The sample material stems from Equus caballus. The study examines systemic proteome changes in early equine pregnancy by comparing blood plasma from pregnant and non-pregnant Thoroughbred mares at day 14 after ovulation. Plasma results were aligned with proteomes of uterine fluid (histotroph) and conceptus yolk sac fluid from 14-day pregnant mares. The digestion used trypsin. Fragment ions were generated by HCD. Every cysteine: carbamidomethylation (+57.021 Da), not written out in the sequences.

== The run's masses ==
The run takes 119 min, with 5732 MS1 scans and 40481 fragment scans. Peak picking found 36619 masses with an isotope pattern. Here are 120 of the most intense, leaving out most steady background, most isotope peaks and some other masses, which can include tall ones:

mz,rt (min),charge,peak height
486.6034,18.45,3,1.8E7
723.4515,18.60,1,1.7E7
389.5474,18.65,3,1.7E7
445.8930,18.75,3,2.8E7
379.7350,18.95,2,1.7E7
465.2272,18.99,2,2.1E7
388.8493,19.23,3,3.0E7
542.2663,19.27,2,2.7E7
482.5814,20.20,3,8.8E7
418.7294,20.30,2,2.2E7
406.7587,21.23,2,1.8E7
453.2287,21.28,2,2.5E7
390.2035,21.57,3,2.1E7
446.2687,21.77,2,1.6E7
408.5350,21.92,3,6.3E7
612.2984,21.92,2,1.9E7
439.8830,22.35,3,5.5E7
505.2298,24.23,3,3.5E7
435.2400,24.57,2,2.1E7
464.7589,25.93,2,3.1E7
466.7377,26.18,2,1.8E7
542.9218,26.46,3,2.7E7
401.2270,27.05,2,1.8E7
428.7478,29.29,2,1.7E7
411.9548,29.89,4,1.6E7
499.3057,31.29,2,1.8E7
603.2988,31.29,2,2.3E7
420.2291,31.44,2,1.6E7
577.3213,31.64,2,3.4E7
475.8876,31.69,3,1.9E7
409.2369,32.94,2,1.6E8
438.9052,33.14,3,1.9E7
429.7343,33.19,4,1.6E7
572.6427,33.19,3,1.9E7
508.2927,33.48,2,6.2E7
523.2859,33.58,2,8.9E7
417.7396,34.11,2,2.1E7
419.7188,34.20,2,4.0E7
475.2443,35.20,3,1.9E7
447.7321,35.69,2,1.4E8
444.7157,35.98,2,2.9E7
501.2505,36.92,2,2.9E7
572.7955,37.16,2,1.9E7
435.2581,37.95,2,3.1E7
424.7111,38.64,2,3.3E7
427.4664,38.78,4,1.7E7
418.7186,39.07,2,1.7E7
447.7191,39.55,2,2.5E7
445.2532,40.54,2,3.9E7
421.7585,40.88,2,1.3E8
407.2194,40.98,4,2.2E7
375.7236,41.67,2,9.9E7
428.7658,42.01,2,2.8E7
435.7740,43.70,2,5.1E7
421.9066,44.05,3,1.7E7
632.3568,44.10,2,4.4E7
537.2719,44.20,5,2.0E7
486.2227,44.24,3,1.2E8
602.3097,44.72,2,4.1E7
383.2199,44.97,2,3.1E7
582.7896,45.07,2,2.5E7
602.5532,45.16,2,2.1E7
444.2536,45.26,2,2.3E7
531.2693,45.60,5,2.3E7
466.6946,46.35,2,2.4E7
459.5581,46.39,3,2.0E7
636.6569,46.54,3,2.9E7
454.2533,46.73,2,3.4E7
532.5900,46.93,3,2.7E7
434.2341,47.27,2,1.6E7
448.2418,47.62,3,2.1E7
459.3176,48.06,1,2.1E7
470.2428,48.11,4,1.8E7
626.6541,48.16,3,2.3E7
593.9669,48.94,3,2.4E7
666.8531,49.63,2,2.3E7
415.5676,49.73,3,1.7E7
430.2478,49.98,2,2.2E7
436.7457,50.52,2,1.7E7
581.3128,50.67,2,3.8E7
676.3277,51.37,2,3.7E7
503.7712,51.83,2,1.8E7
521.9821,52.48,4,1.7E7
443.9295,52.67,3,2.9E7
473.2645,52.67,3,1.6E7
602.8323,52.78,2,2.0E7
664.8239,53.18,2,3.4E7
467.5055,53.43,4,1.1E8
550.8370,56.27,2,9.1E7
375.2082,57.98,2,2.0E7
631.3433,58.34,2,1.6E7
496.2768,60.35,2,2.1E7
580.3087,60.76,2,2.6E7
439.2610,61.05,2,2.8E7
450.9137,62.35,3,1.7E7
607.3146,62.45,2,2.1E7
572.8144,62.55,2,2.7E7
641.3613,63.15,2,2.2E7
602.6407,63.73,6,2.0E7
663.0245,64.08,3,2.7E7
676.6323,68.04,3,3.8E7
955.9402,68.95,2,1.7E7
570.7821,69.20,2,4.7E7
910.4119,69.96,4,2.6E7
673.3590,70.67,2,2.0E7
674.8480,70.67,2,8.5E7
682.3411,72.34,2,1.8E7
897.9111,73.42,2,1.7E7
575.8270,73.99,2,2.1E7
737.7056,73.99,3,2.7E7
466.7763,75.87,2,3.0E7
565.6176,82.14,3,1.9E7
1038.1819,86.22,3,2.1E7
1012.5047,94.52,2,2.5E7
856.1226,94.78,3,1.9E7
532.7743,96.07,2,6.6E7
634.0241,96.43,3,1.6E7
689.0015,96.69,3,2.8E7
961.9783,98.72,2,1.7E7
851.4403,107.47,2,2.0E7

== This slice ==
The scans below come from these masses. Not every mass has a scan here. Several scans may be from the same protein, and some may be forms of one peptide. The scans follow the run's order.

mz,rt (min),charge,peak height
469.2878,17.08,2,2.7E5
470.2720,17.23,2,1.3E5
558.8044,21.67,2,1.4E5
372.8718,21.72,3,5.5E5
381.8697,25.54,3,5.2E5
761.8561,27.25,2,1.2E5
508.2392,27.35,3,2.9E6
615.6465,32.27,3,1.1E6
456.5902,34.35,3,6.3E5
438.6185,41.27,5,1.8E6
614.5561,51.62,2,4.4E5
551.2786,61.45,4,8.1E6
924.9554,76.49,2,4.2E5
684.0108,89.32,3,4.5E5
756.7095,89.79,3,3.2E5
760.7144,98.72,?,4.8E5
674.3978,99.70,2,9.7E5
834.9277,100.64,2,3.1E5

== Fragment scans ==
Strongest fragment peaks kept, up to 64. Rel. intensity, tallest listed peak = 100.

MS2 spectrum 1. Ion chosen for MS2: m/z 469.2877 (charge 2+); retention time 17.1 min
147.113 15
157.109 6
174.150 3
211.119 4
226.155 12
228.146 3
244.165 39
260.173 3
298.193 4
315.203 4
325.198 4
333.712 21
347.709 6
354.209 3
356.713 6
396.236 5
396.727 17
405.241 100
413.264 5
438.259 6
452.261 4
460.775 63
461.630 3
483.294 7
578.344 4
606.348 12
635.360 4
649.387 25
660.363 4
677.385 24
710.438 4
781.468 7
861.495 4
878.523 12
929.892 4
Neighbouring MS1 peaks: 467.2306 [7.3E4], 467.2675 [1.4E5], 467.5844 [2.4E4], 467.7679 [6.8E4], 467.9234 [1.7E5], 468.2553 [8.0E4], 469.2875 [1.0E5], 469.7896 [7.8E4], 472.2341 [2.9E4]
First choice: RAARPAAPK
Confidence: confident
Could also be: none in contention
What each peak is:
precursor-NH3++ 460.775
y2+ 244.165
b7-NH3+ 677.385
y1+ 147.113
b6-NH3+ 606.348
y2-H2O+ 226.155
y5+ 483.294
y8+ 781.468
b7++ 347.709
b4-NH3+ 438.259
b8++ 396.236
y7+ 710.438
int(ARP) 325.198
y3+ 315.203
b2-NH3+ 211.119
b2+ 228.146

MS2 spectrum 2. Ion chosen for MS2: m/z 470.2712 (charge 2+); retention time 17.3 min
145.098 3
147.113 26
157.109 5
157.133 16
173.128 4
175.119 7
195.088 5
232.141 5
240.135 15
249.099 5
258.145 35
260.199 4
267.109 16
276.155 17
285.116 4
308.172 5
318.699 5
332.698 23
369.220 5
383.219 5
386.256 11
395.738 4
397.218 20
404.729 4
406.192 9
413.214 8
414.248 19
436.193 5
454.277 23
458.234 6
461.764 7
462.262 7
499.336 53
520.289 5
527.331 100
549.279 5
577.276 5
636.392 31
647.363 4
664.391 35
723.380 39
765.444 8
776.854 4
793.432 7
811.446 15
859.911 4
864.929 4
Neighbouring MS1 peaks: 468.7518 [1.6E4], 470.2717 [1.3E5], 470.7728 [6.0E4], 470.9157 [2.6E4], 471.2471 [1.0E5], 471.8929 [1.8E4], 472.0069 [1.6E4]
First choice: RTGVIHEK
Confidence: fairly confident
Could also be: none in contention
What each peak is:
b5+ 527.331
a5+ 499.336
b6+ 664.391
y2-H2O+ 258.145
a6+ 636.392
y1+ 147.113
b6++ 332.698
b7++ 397.218
b4+ 414.248
y2+ 276.155
int(HE) 267.109
y3+ 413.214
b7+ 793.432
int(HE-H2O) 249.099
y7-H2O++ 383.219
b6-NH3+ 647.363

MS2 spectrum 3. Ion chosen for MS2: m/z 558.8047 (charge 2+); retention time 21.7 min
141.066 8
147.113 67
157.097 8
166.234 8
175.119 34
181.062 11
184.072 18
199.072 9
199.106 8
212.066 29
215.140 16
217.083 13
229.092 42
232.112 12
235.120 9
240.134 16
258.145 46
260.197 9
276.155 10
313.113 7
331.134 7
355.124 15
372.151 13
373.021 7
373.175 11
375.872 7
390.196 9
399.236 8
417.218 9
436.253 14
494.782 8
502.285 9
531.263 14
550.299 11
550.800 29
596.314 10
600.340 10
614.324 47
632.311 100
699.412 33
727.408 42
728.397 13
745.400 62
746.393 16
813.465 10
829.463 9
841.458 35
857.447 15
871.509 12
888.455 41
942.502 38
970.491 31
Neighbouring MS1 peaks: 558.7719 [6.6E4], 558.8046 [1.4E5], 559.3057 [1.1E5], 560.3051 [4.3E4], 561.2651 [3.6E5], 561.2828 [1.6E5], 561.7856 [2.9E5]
First choice: EIRSQLNEK
Confidence: confident
Could also be: none in contention
What each peak is:
y1+ 147.113
b5+ 614.324
y2-H2O+ 258.145
b6+ 727.408
a8+ 942.502
b7+ 841.458
a6+ 699.412
b8+ 970.491
a2+ 215.140
y7-NH3+ 857.447
precursor-NH3++ 550.299
y3-NH3+ 373.175
y2+ 276.155
b5-H2O+ 596.314
y3+ 390.196
b4-NH3++ 235.120
b3+ 399.236

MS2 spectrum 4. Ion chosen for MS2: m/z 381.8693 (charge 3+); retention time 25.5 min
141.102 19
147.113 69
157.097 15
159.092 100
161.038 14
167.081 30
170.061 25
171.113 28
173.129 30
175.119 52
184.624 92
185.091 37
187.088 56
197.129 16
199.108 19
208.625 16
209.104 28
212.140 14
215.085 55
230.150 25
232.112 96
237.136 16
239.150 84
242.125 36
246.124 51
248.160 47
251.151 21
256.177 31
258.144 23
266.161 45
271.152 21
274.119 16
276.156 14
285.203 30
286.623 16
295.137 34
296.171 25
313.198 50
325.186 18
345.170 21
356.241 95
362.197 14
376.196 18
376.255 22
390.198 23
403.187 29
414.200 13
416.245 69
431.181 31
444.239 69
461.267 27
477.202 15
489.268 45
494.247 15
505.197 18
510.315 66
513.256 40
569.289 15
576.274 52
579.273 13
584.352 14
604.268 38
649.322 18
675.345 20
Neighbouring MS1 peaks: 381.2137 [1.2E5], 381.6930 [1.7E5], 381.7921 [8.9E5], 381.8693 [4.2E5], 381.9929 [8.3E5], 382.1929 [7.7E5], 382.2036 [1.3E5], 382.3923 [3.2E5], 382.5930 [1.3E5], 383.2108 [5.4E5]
First choice: RNCWPRVR
Confidence: fairly confident
Could also be: none in contention
What each peak is:
imm. W 159.092
y4-NH3+ 510.315
y1+ 175.119
b3+ 431.181
y2-H2O+ 256.177
a3+ 403.187
b2+ 271.152
precursor-NH3+++ 376.196
y7++ 494.247

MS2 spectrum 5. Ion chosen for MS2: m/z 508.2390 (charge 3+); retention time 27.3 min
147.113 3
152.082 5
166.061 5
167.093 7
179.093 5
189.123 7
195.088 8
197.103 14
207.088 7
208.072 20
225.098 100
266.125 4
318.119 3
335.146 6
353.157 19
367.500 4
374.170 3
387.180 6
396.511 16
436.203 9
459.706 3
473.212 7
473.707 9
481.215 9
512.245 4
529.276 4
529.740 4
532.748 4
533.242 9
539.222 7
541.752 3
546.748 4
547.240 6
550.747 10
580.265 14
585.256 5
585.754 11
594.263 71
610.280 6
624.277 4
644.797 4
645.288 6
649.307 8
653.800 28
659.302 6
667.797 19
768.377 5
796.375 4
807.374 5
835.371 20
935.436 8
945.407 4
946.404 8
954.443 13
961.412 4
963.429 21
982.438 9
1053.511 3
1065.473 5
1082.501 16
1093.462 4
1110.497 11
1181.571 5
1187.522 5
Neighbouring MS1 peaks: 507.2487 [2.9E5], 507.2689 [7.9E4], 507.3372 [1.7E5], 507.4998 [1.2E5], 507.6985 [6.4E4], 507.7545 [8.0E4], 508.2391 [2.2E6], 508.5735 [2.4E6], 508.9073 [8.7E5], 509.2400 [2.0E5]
First choice: SHQGEHERPEFVA
Confidence: confident
Could also be: none in contention
What each peak is:
b2+ 225.098
b10++ 594.263
b11++ 667.797
b3+ 353.157
a2+ 197.103
b10-NH3++ 585.754
b8++ 481.215
b5+ 539.222
b2-H2O+ 207.088
y2+ 189.123
b3-H2O+ 335.146
b10-H2O++ 585.256
b10+ 1187.522
int(ERPE) 512.245
int(HQ) 266.125
b9++ 529.740
int(PEF) 374.170

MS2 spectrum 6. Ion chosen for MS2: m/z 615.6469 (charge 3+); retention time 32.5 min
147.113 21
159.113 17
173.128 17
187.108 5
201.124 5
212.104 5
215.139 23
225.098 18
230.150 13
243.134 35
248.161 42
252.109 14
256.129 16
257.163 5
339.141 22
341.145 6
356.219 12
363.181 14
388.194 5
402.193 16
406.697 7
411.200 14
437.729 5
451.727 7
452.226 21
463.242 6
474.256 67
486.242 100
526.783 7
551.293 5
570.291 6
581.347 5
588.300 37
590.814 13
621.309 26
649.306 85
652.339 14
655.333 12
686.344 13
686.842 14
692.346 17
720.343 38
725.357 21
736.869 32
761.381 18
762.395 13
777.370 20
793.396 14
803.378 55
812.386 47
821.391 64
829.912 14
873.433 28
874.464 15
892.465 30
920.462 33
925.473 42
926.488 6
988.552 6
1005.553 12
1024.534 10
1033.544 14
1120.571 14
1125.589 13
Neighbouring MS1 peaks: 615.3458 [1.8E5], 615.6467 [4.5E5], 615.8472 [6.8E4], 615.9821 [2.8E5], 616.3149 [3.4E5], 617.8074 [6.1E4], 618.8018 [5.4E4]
First choice: RASGNYATVISHNPETK
Confidence: confident
Could also be: none in contention
What each peak is:
b5+ 486.242
b6+ 649.306
y4+ 474.256
b8+ 821.391
b8-H2O+ 803.378
y7+ 812.386
y2+ 248.161
y8+ 925.473
b7+ 720.343
y5+ 588.300
b9+ 920.462
a9+ 892.465
a6+ 621.309
int(SHN) 339.141
int(ISHN) 452.226
y6+ 725.357
y1+ 147.113
int(SH) 225.098
int(TV-CO) 173.128
a7+ 692.346
b8-H2O++ 402.193
a8+ 793.396
b13++ 13C 686.842
b10+ 1033.544
b11+ 1120.571
y6++ 363.181
b8++ 411.200
int(HN) 252.109
y2-H2O+ 230.150
b13++ 686.344
y10+ 1125.589
a10+ 1005.553
y9+ 1024.534
b9-H2O++ 451.727
y7++ 406.697
y8++ 463.242
int(NPE) 341.145
y5-H2O+ 570.291
int(TV) 201.124
int(NP) 212.104

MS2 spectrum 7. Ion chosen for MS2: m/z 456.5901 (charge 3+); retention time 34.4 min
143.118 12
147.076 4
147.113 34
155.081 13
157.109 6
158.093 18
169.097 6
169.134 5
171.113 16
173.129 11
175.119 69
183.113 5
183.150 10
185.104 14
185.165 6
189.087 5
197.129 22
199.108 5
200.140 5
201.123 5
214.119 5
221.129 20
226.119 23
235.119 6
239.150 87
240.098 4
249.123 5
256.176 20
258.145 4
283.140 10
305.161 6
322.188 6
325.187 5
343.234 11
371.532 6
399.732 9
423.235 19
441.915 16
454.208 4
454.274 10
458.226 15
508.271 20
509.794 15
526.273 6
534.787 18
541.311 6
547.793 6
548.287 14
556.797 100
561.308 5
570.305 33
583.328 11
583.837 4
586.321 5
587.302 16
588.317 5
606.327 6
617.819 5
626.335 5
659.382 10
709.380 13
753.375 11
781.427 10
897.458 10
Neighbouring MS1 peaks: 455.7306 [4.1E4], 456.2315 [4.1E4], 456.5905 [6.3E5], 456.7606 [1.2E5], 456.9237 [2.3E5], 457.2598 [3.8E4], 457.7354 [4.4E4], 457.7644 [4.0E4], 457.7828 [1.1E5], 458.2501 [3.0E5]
First choice: VRPTSTRFTFR
Confidence: confident
Could also be: none in contention
What each peak is:
y9++ 556.797
b2-NH3+ 239.150
y1+ 175.119
y4+ 570.305
int(FT-CO) 221.129
y8++ 508.271
b2+ 256.176
y3+ 423.235
y1-NH3+ 158.093
int(PT-CO) 171.113
y9-NH3++ 548.287
y5-NH3+ 709.380
b7-NH3+ 781.427
b4+ 454.274
y7-NH3+ 897.458
b7++ 399.732
y9-H2O++ 547.793
y2+ 322.188
y1-H2O+ 157.109
y2-NH3+ 305.161
b5+ 541.311
y9+++ 371.532
int(PT) 199.108
int(FT) 249.123
int(TS) 189.087
y10-NH3++ 626.335
b10-H2O++ 588.317

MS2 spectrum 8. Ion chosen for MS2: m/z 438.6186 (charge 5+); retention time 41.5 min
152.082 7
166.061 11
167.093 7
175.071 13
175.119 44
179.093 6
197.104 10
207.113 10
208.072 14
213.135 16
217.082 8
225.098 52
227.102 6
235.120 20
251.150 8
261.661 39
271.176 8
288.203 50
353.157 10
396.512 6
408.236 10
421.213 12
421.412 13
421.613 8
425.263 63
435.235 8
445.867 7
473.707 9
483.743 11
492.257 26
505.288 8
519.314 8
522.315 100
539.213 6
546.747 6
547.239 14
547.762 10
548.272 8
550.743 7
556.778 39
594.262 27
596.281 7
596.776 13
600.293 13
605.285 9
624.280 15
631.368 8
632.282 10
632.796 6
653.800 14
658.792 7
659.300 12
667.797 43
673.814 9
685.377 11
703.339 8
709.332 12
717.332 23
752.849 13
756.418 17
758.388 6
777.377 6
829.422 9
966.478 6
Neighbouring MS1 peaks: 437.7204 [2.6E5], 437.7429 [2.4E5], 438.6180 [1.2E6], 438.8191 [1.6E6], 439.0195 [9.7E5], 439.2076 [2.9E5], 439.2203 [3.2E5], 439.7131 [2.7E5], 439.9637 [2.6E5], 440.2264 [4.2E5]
Compared with scan 5, the neutral mass is about 666.36 Da heavier. Recurring here: scan 5's b2+, b3+, b10++ and b11++.
First choice: SHQGEHERPEFVAYPHLR
Confidence: confident
Could also be: none in contention
What each peak is:
y4+ 522.315
y3+ 425.263
b2+ 225.098
y2+ 288.203
y1+ 175.119
b11++ 667.797
y4++ 261.661
b10++ 594.262
b12++ 717.332
int(PH) 235.120
y6+ 756.418
y3++ 213.135
b13++ 752.849
y17^5 13C 421.412
y17^5 421.213
y5+ 685.377
y3-NH3+ 408.236
b3+ 353.157
a2+ 197.104
y4-NH3+ 505.288
y2-NH3+ 271.176
y17^5 13C2 421.613
int(HL) 251.150
b11-H2O++ 658.792
int(PE) 227.102
b10+++ 396.512

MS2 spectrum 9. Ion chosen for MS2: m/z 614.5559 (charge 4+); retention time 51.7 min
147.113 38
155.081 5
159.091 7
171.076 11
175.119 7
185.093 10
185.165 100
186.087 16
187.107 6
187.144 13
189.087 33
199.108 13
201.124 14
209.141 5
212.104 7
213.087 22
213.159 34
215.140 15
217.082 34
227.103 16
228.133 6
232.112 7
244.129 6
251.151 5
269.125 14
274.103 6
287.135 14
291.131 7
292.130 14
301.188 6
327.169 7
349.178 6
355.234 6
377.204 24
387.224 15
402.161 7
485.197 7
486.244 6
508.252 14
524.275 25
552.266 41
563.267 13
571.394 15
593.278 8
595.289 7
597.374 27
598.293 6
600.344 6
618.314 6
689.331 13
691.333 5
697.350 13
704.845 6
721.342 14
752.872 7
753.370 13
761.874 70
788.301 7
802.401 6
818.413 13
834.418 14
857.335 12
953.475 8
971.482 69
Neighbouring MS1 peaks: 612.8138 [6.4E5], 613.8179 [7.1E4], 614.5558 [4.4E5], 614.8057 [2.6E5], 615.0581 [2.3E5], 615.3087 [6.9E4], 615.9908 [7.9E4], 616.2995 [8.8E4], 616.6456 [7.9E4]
First choice: not identified

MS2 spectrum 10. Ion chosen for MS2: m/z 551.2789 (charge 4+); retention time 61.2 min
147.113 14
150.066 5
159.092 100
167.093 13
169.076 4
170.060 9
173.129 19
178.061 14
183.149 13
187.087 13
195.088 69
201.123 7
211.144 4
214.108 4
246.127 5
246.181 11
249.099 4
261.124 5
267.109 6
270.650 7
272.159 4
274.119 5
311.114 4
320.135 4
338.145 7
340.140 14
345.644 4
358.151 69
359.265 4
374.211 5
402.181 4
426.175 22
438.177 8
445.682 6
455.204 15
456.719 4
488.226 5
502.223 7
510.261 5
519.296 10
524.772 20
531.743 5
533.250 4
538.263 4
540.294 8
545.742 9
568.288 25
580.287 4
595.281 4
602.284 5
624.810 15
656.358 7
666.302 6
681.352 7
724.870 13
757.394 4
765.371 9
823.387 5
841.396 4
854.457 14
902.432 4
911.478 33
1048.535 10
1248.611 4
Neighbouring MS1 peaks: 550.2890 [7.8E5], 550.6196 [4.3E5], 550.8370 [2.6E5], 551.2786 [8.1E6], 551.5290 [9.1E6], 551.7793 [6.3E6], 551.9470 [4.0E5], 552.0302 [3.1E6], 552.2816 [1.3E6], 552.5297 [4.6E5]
First choice: none found

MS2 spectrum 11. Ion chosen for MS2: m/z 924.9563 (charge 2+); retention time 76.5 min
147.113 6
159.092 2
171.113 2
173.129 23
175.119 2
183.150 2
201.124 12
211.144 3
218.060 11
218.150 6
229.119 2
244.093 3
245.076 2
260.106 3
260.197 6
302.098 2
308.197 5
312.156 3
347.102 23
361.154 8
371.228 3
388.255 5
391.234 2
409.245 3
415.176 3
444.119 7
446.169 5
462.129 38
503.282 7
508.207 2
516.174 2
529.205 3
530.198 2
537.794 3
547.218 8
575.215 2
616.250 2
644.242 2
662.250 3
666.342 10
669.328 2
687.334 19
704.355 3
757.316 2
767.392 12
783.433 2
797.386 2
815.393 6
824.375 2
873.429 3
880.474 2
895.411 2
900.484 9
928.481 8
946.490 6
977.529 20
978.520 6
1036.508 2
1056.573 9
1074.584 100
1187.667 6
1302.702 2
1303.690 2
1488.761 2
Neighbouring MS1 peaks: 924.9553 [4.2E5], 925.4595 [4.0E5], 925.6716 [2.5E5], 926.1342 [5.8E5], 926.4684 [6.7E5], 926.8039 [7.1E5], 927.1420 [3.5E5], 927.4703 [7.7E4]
First choice: TVCGEDLPPLTYDQLK
Confidence: confident
Could also be: none in contention
What each peak is:
y9+ 1074.584
int(CGED) 462.129
a2+ 173.129
int(CGE) 347.102
y8+ 977.529
int(PPLTYD) 687.334
y6+ 767.392
b2+ 201.124
int(CG) 218.060
y5+ 666.342
y9-H2O+ 1056.573
b5+ 547.218
b3+ 361.154
y4+ 503.282
y10+ 1187.667
y2+ 260.197
y1+ 147.113
y3+ 388.255
int(LPP) 308.197
int(VCGE) 446.169
b6+ 662.250
b5-H2O+ 529.205
y3-NH3+ 371.228
int(DQ) 244.093
int(PPLT) 409.245
y9++ 537.794
int(VC) 260.106
int(LP) 211.144
int(LP-CO) 183.150
y7+ 880.474
b7-H2O+ 757.316
int(GED) 302.098
int(DL) 229.119
y13+ 1488.761
y11+ 1302.702
int(TYDQ) 508.207
int(ED) 245.076

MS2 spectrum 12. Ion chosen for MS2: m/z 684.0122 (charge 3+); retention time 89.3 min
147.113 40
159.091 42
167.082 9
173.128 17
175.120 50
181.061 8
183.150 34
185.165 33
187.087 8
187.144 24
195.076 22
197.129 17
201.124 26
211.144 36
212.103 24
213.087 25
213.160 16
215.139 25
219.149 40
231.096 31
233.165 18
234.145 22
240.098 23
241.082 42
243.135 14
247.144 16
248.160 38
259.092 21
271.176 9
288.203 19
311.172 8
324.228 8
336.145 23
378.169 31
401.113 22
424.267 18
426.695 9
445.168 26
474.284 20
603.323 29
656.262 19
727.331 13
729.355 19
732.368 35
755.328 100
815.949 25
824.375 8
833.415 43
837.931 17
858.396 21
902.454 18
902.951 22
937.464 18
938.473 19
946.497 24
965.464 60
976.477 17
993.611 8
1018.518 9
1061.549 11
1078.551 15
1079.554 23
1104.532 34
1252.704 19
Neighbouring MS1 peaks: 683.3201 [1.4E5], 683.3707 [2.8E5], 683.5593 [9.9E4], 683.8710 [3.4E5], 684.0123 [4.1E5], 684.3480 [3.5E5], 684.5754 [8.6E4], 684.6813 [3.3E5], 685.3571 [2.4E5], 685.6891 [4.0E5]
First choice: VFEIRNTEDLTEEWLR
Confidence: confident
Could also be: none in contention
What each peak is:
y1+ 175.120
y6+ 833.415
imm. W 159.091
a2+ 219.149
y5+ 732.368
b9+ 1104.532
y4+ 603.323
y7+ 946.497
y14++ 13C 902.951
y3+ 474.284
y2+ 288.203
b15++ 938.473
y14++ 902.454
y13++ 837.931
b2+ 247.144
y2-NH3+ 271.176

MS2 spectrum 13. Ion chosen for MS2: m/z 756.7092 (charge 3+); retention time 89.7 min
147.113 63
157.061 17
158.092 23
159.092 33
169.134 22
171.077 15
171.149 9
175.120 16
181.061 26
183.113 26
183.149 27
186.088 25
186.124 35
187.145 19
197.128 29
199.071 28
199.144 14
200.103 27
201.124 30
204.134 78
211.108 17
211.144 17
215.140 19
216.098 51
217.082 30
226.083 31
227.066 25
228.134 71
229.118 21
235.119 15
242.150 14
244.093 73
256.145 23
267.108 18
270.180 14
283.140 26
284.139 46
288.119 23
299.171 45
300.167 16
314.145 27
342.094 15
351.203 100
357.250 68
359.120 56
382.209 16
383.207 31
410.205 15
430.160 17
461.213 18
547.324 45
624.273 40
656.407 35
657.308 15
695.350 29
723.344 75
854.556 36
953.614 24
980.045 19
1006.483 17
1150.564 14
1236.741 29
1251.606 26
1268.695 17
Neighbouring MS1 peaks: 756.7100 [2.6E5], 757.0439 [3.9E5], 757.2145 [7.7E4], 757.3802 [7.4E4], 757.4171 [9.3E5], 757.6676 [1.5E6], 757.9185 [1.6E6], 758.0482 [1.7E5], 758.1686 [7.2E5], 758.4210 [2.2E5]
First choice: NEDLNAEDVYSRLTTPVFGK
Confidence: fairly confident
Could also be: none in contention
What each peak is:
y3+ 351.203
y2+ 204.134
b2+ 244.093
y1+ 147.113
b3+ 359.120
a2+ 216.098
int(LNA) 299.171
y5+ 547.324
y2-H2O+ 186.124
b2-H2O+ 226.083
b2-NH3+ 227.066
y11+ 1268.695
b3-NH3+ 342.094

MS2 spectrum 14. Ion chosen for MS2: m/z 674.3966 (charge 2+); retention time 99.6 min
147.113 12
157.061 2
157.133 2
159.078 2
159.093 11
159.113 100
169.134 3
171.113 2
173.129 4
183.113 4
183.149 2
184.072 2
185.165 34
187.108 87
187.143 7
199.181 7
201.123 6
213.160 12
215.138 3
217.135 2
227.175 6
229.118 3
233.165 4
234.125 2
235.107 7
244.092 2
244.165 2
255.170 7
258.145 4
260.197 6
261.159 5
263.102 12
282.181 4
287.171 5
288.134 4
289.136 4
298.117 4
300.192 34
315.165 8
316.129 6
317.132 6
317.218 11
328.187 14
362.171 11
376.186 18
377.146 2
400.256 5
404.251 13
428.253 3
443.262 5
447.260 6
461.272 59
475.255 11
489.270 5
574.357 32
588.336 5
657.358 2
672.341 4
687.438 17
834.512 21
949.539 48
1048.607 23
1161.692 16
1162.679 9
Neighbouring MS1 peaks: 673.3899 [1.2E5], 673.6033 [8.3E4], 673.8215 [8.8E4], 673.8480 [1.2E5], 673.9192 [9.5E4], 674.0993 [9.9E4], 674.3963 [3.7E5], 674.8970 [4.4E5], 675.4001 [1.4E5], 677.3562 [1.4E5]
First choice: SVLVDFLIGSGLK
Confidence: confident
Could also be: none in contention
What each peak is:
a2+ 159.113
b2+ 187.108
y5+ 461.272
y9+ 949.539
b3+ 300.192
int(VL-CO) 185.165
y6+ 574.357
y10+ 1048.607
y8+ 834.512
int(DFL) 376.186
y7+ 687.438
y11+ 1161.692
int(LVD) 328.187
y4+ 404.251
y1+ 147.113
int(DF) 263.102
int(VL) 213.160
y3+ 317.218
int(LVDF) 475.255
int(VDF) 362.171
int(IGSG) 315.165
int(LI-CO) 199.181
int(DF-CO) 235.107
y2+ 260.197
int(LI) 227.175
int(FL) 261.159
int(DFLI) 489.270
y5-H2O+ 443.262
b3-H2O+ 282.181
int(FL-CO) 233.165
int(IGS) 258.145
int(IG) 171.113

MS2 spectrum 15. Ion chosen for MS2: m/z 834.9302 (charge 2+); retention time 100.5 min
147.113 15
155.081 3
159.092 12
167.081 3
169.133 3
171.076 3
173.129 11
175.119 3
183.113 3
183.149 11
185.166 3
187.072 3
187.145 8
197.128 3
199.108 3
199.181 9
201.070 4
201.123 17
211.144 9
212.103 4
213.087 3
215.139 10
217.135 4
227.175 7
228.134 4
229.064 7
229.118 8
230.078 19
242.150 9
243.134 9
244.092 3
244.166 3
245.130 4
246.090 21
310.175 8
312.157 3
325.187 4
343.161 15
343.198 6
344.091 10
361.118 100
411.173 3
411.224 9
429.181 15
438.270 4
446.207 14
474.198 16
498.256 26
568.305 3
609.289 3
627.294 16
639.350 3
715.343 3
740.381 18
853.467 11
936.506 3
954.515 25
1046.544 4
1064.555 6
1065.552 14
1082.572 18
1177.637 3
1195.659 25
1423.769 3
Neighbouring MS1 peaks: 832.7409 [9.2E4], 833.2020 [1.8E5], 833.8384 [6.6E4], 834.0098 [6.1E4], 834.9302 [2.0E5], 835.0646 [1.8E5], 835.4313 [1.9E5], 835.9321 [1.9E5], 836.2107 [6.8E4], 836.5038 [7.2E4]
First choice: MNDILQTLLESTYK
Confidence: confident
Could also be: none in contention
What each peak is:
b3+ 361.118
y4+ 498.256
y8+ 954.515
y10+ 1195.659
b2+ 246.090
int(ND) 230.078
y9+ 1082.572
y6+ 740.381
int(DI-CO) 201.123
y5+ 627.294
b4+ 474.198
int(NDI) 343.161
y1+ 147.113
y9-NH3+ 1065.552
a4+ 446.207
y7+ 853.467
int(TL) 215.139
b3-NH3+ 344.091
int(IL-CO) 199.181
y3+ 411.224
int(LQ) 242.150
int(LE) 243.134
int(DI) 229.118
int(TL-CO) 187.145
y2+ 310.175
b2-NH3+ 229.064
int(IL) 227.175
y9-H2O+ 1064.555
int(LQT) 343.198
int(LQT-H2O) 325.187
y10-H2O+ 1177.637
y5-H2O+ 609.289
int(TL-H2O) 197.128
y12+ 1423.769
b6+ 715.343
y8-H2O+ 936.506

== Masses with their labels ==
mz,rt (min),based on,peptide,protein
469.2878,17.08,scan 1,RAARPAAPK,RCC2
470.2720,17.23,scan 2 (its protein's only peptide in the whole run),RTGVIHEK,PRRC1 (rests on one peptide)
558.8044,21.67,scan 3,EIRSQLNEK,CYP51A1
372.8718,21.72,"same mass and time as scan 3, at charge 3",EIRSQLNEK,CYP51A1
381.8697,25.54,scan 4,RNCWPRVR,RPL8
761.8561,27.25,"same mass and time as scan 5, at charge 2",SHQGEHERPEFVA,COX6A1
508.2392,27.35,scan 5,SHQGEHERPEFVA,COX6A1
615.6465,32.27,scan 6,RASGNYATVISHNPETK,RPL8
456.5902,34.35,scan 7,VRPTSTRFTFR,ISYNA1
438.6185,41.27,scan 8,SHQGEHERPEFVAYPHLR,COX6A1
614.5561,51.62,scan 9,unknown,-
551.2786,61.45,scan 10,unknown,-
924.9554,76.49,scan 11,TVCGEDLPPLTYDQLK,CYP51A1
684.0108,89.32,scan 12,VFEIRNTEDLTEEWLR,Glia maturation factor (A0A9R1SQM9)
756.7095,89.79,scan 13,NEDLNAEDVYSRLTTPVFGK,CYP51A1
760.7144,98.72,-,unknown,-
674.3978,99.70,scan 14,SVLVDFLIGSGLK,ISYNA1
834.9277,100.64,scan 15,MNDILQTLLESTYK,CYP51A1

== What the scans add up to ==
- Scans 3, 11, 13 and 15: 4 peptides of Lanosterol 14-alpha demethylase (CYP51A1, A0A3Q2I212). These scans cover residues 198-217, 290-298, 354-367 and 419-434 of its 579 residues.
- Scans 4 and 6: 2 peptides of Large ribosomal subunit protein uL2 (RPL8, F6WB41). These scans cover residues 136-152 and 201-208 of its 265 residues.
- Scans 5 and 8: 2 peptides of Cytochrome c oxidase subunit (COX6A1, F6RVC7). These scans cover residues 138-155 of its 186 residues.
- Scans 7 and 14: 2 peptides of Inositol-3-phosphate synthase 1 (ISYNA1, H9H004). These scans cover residues 77-87 and 349-361 of its 593 residues.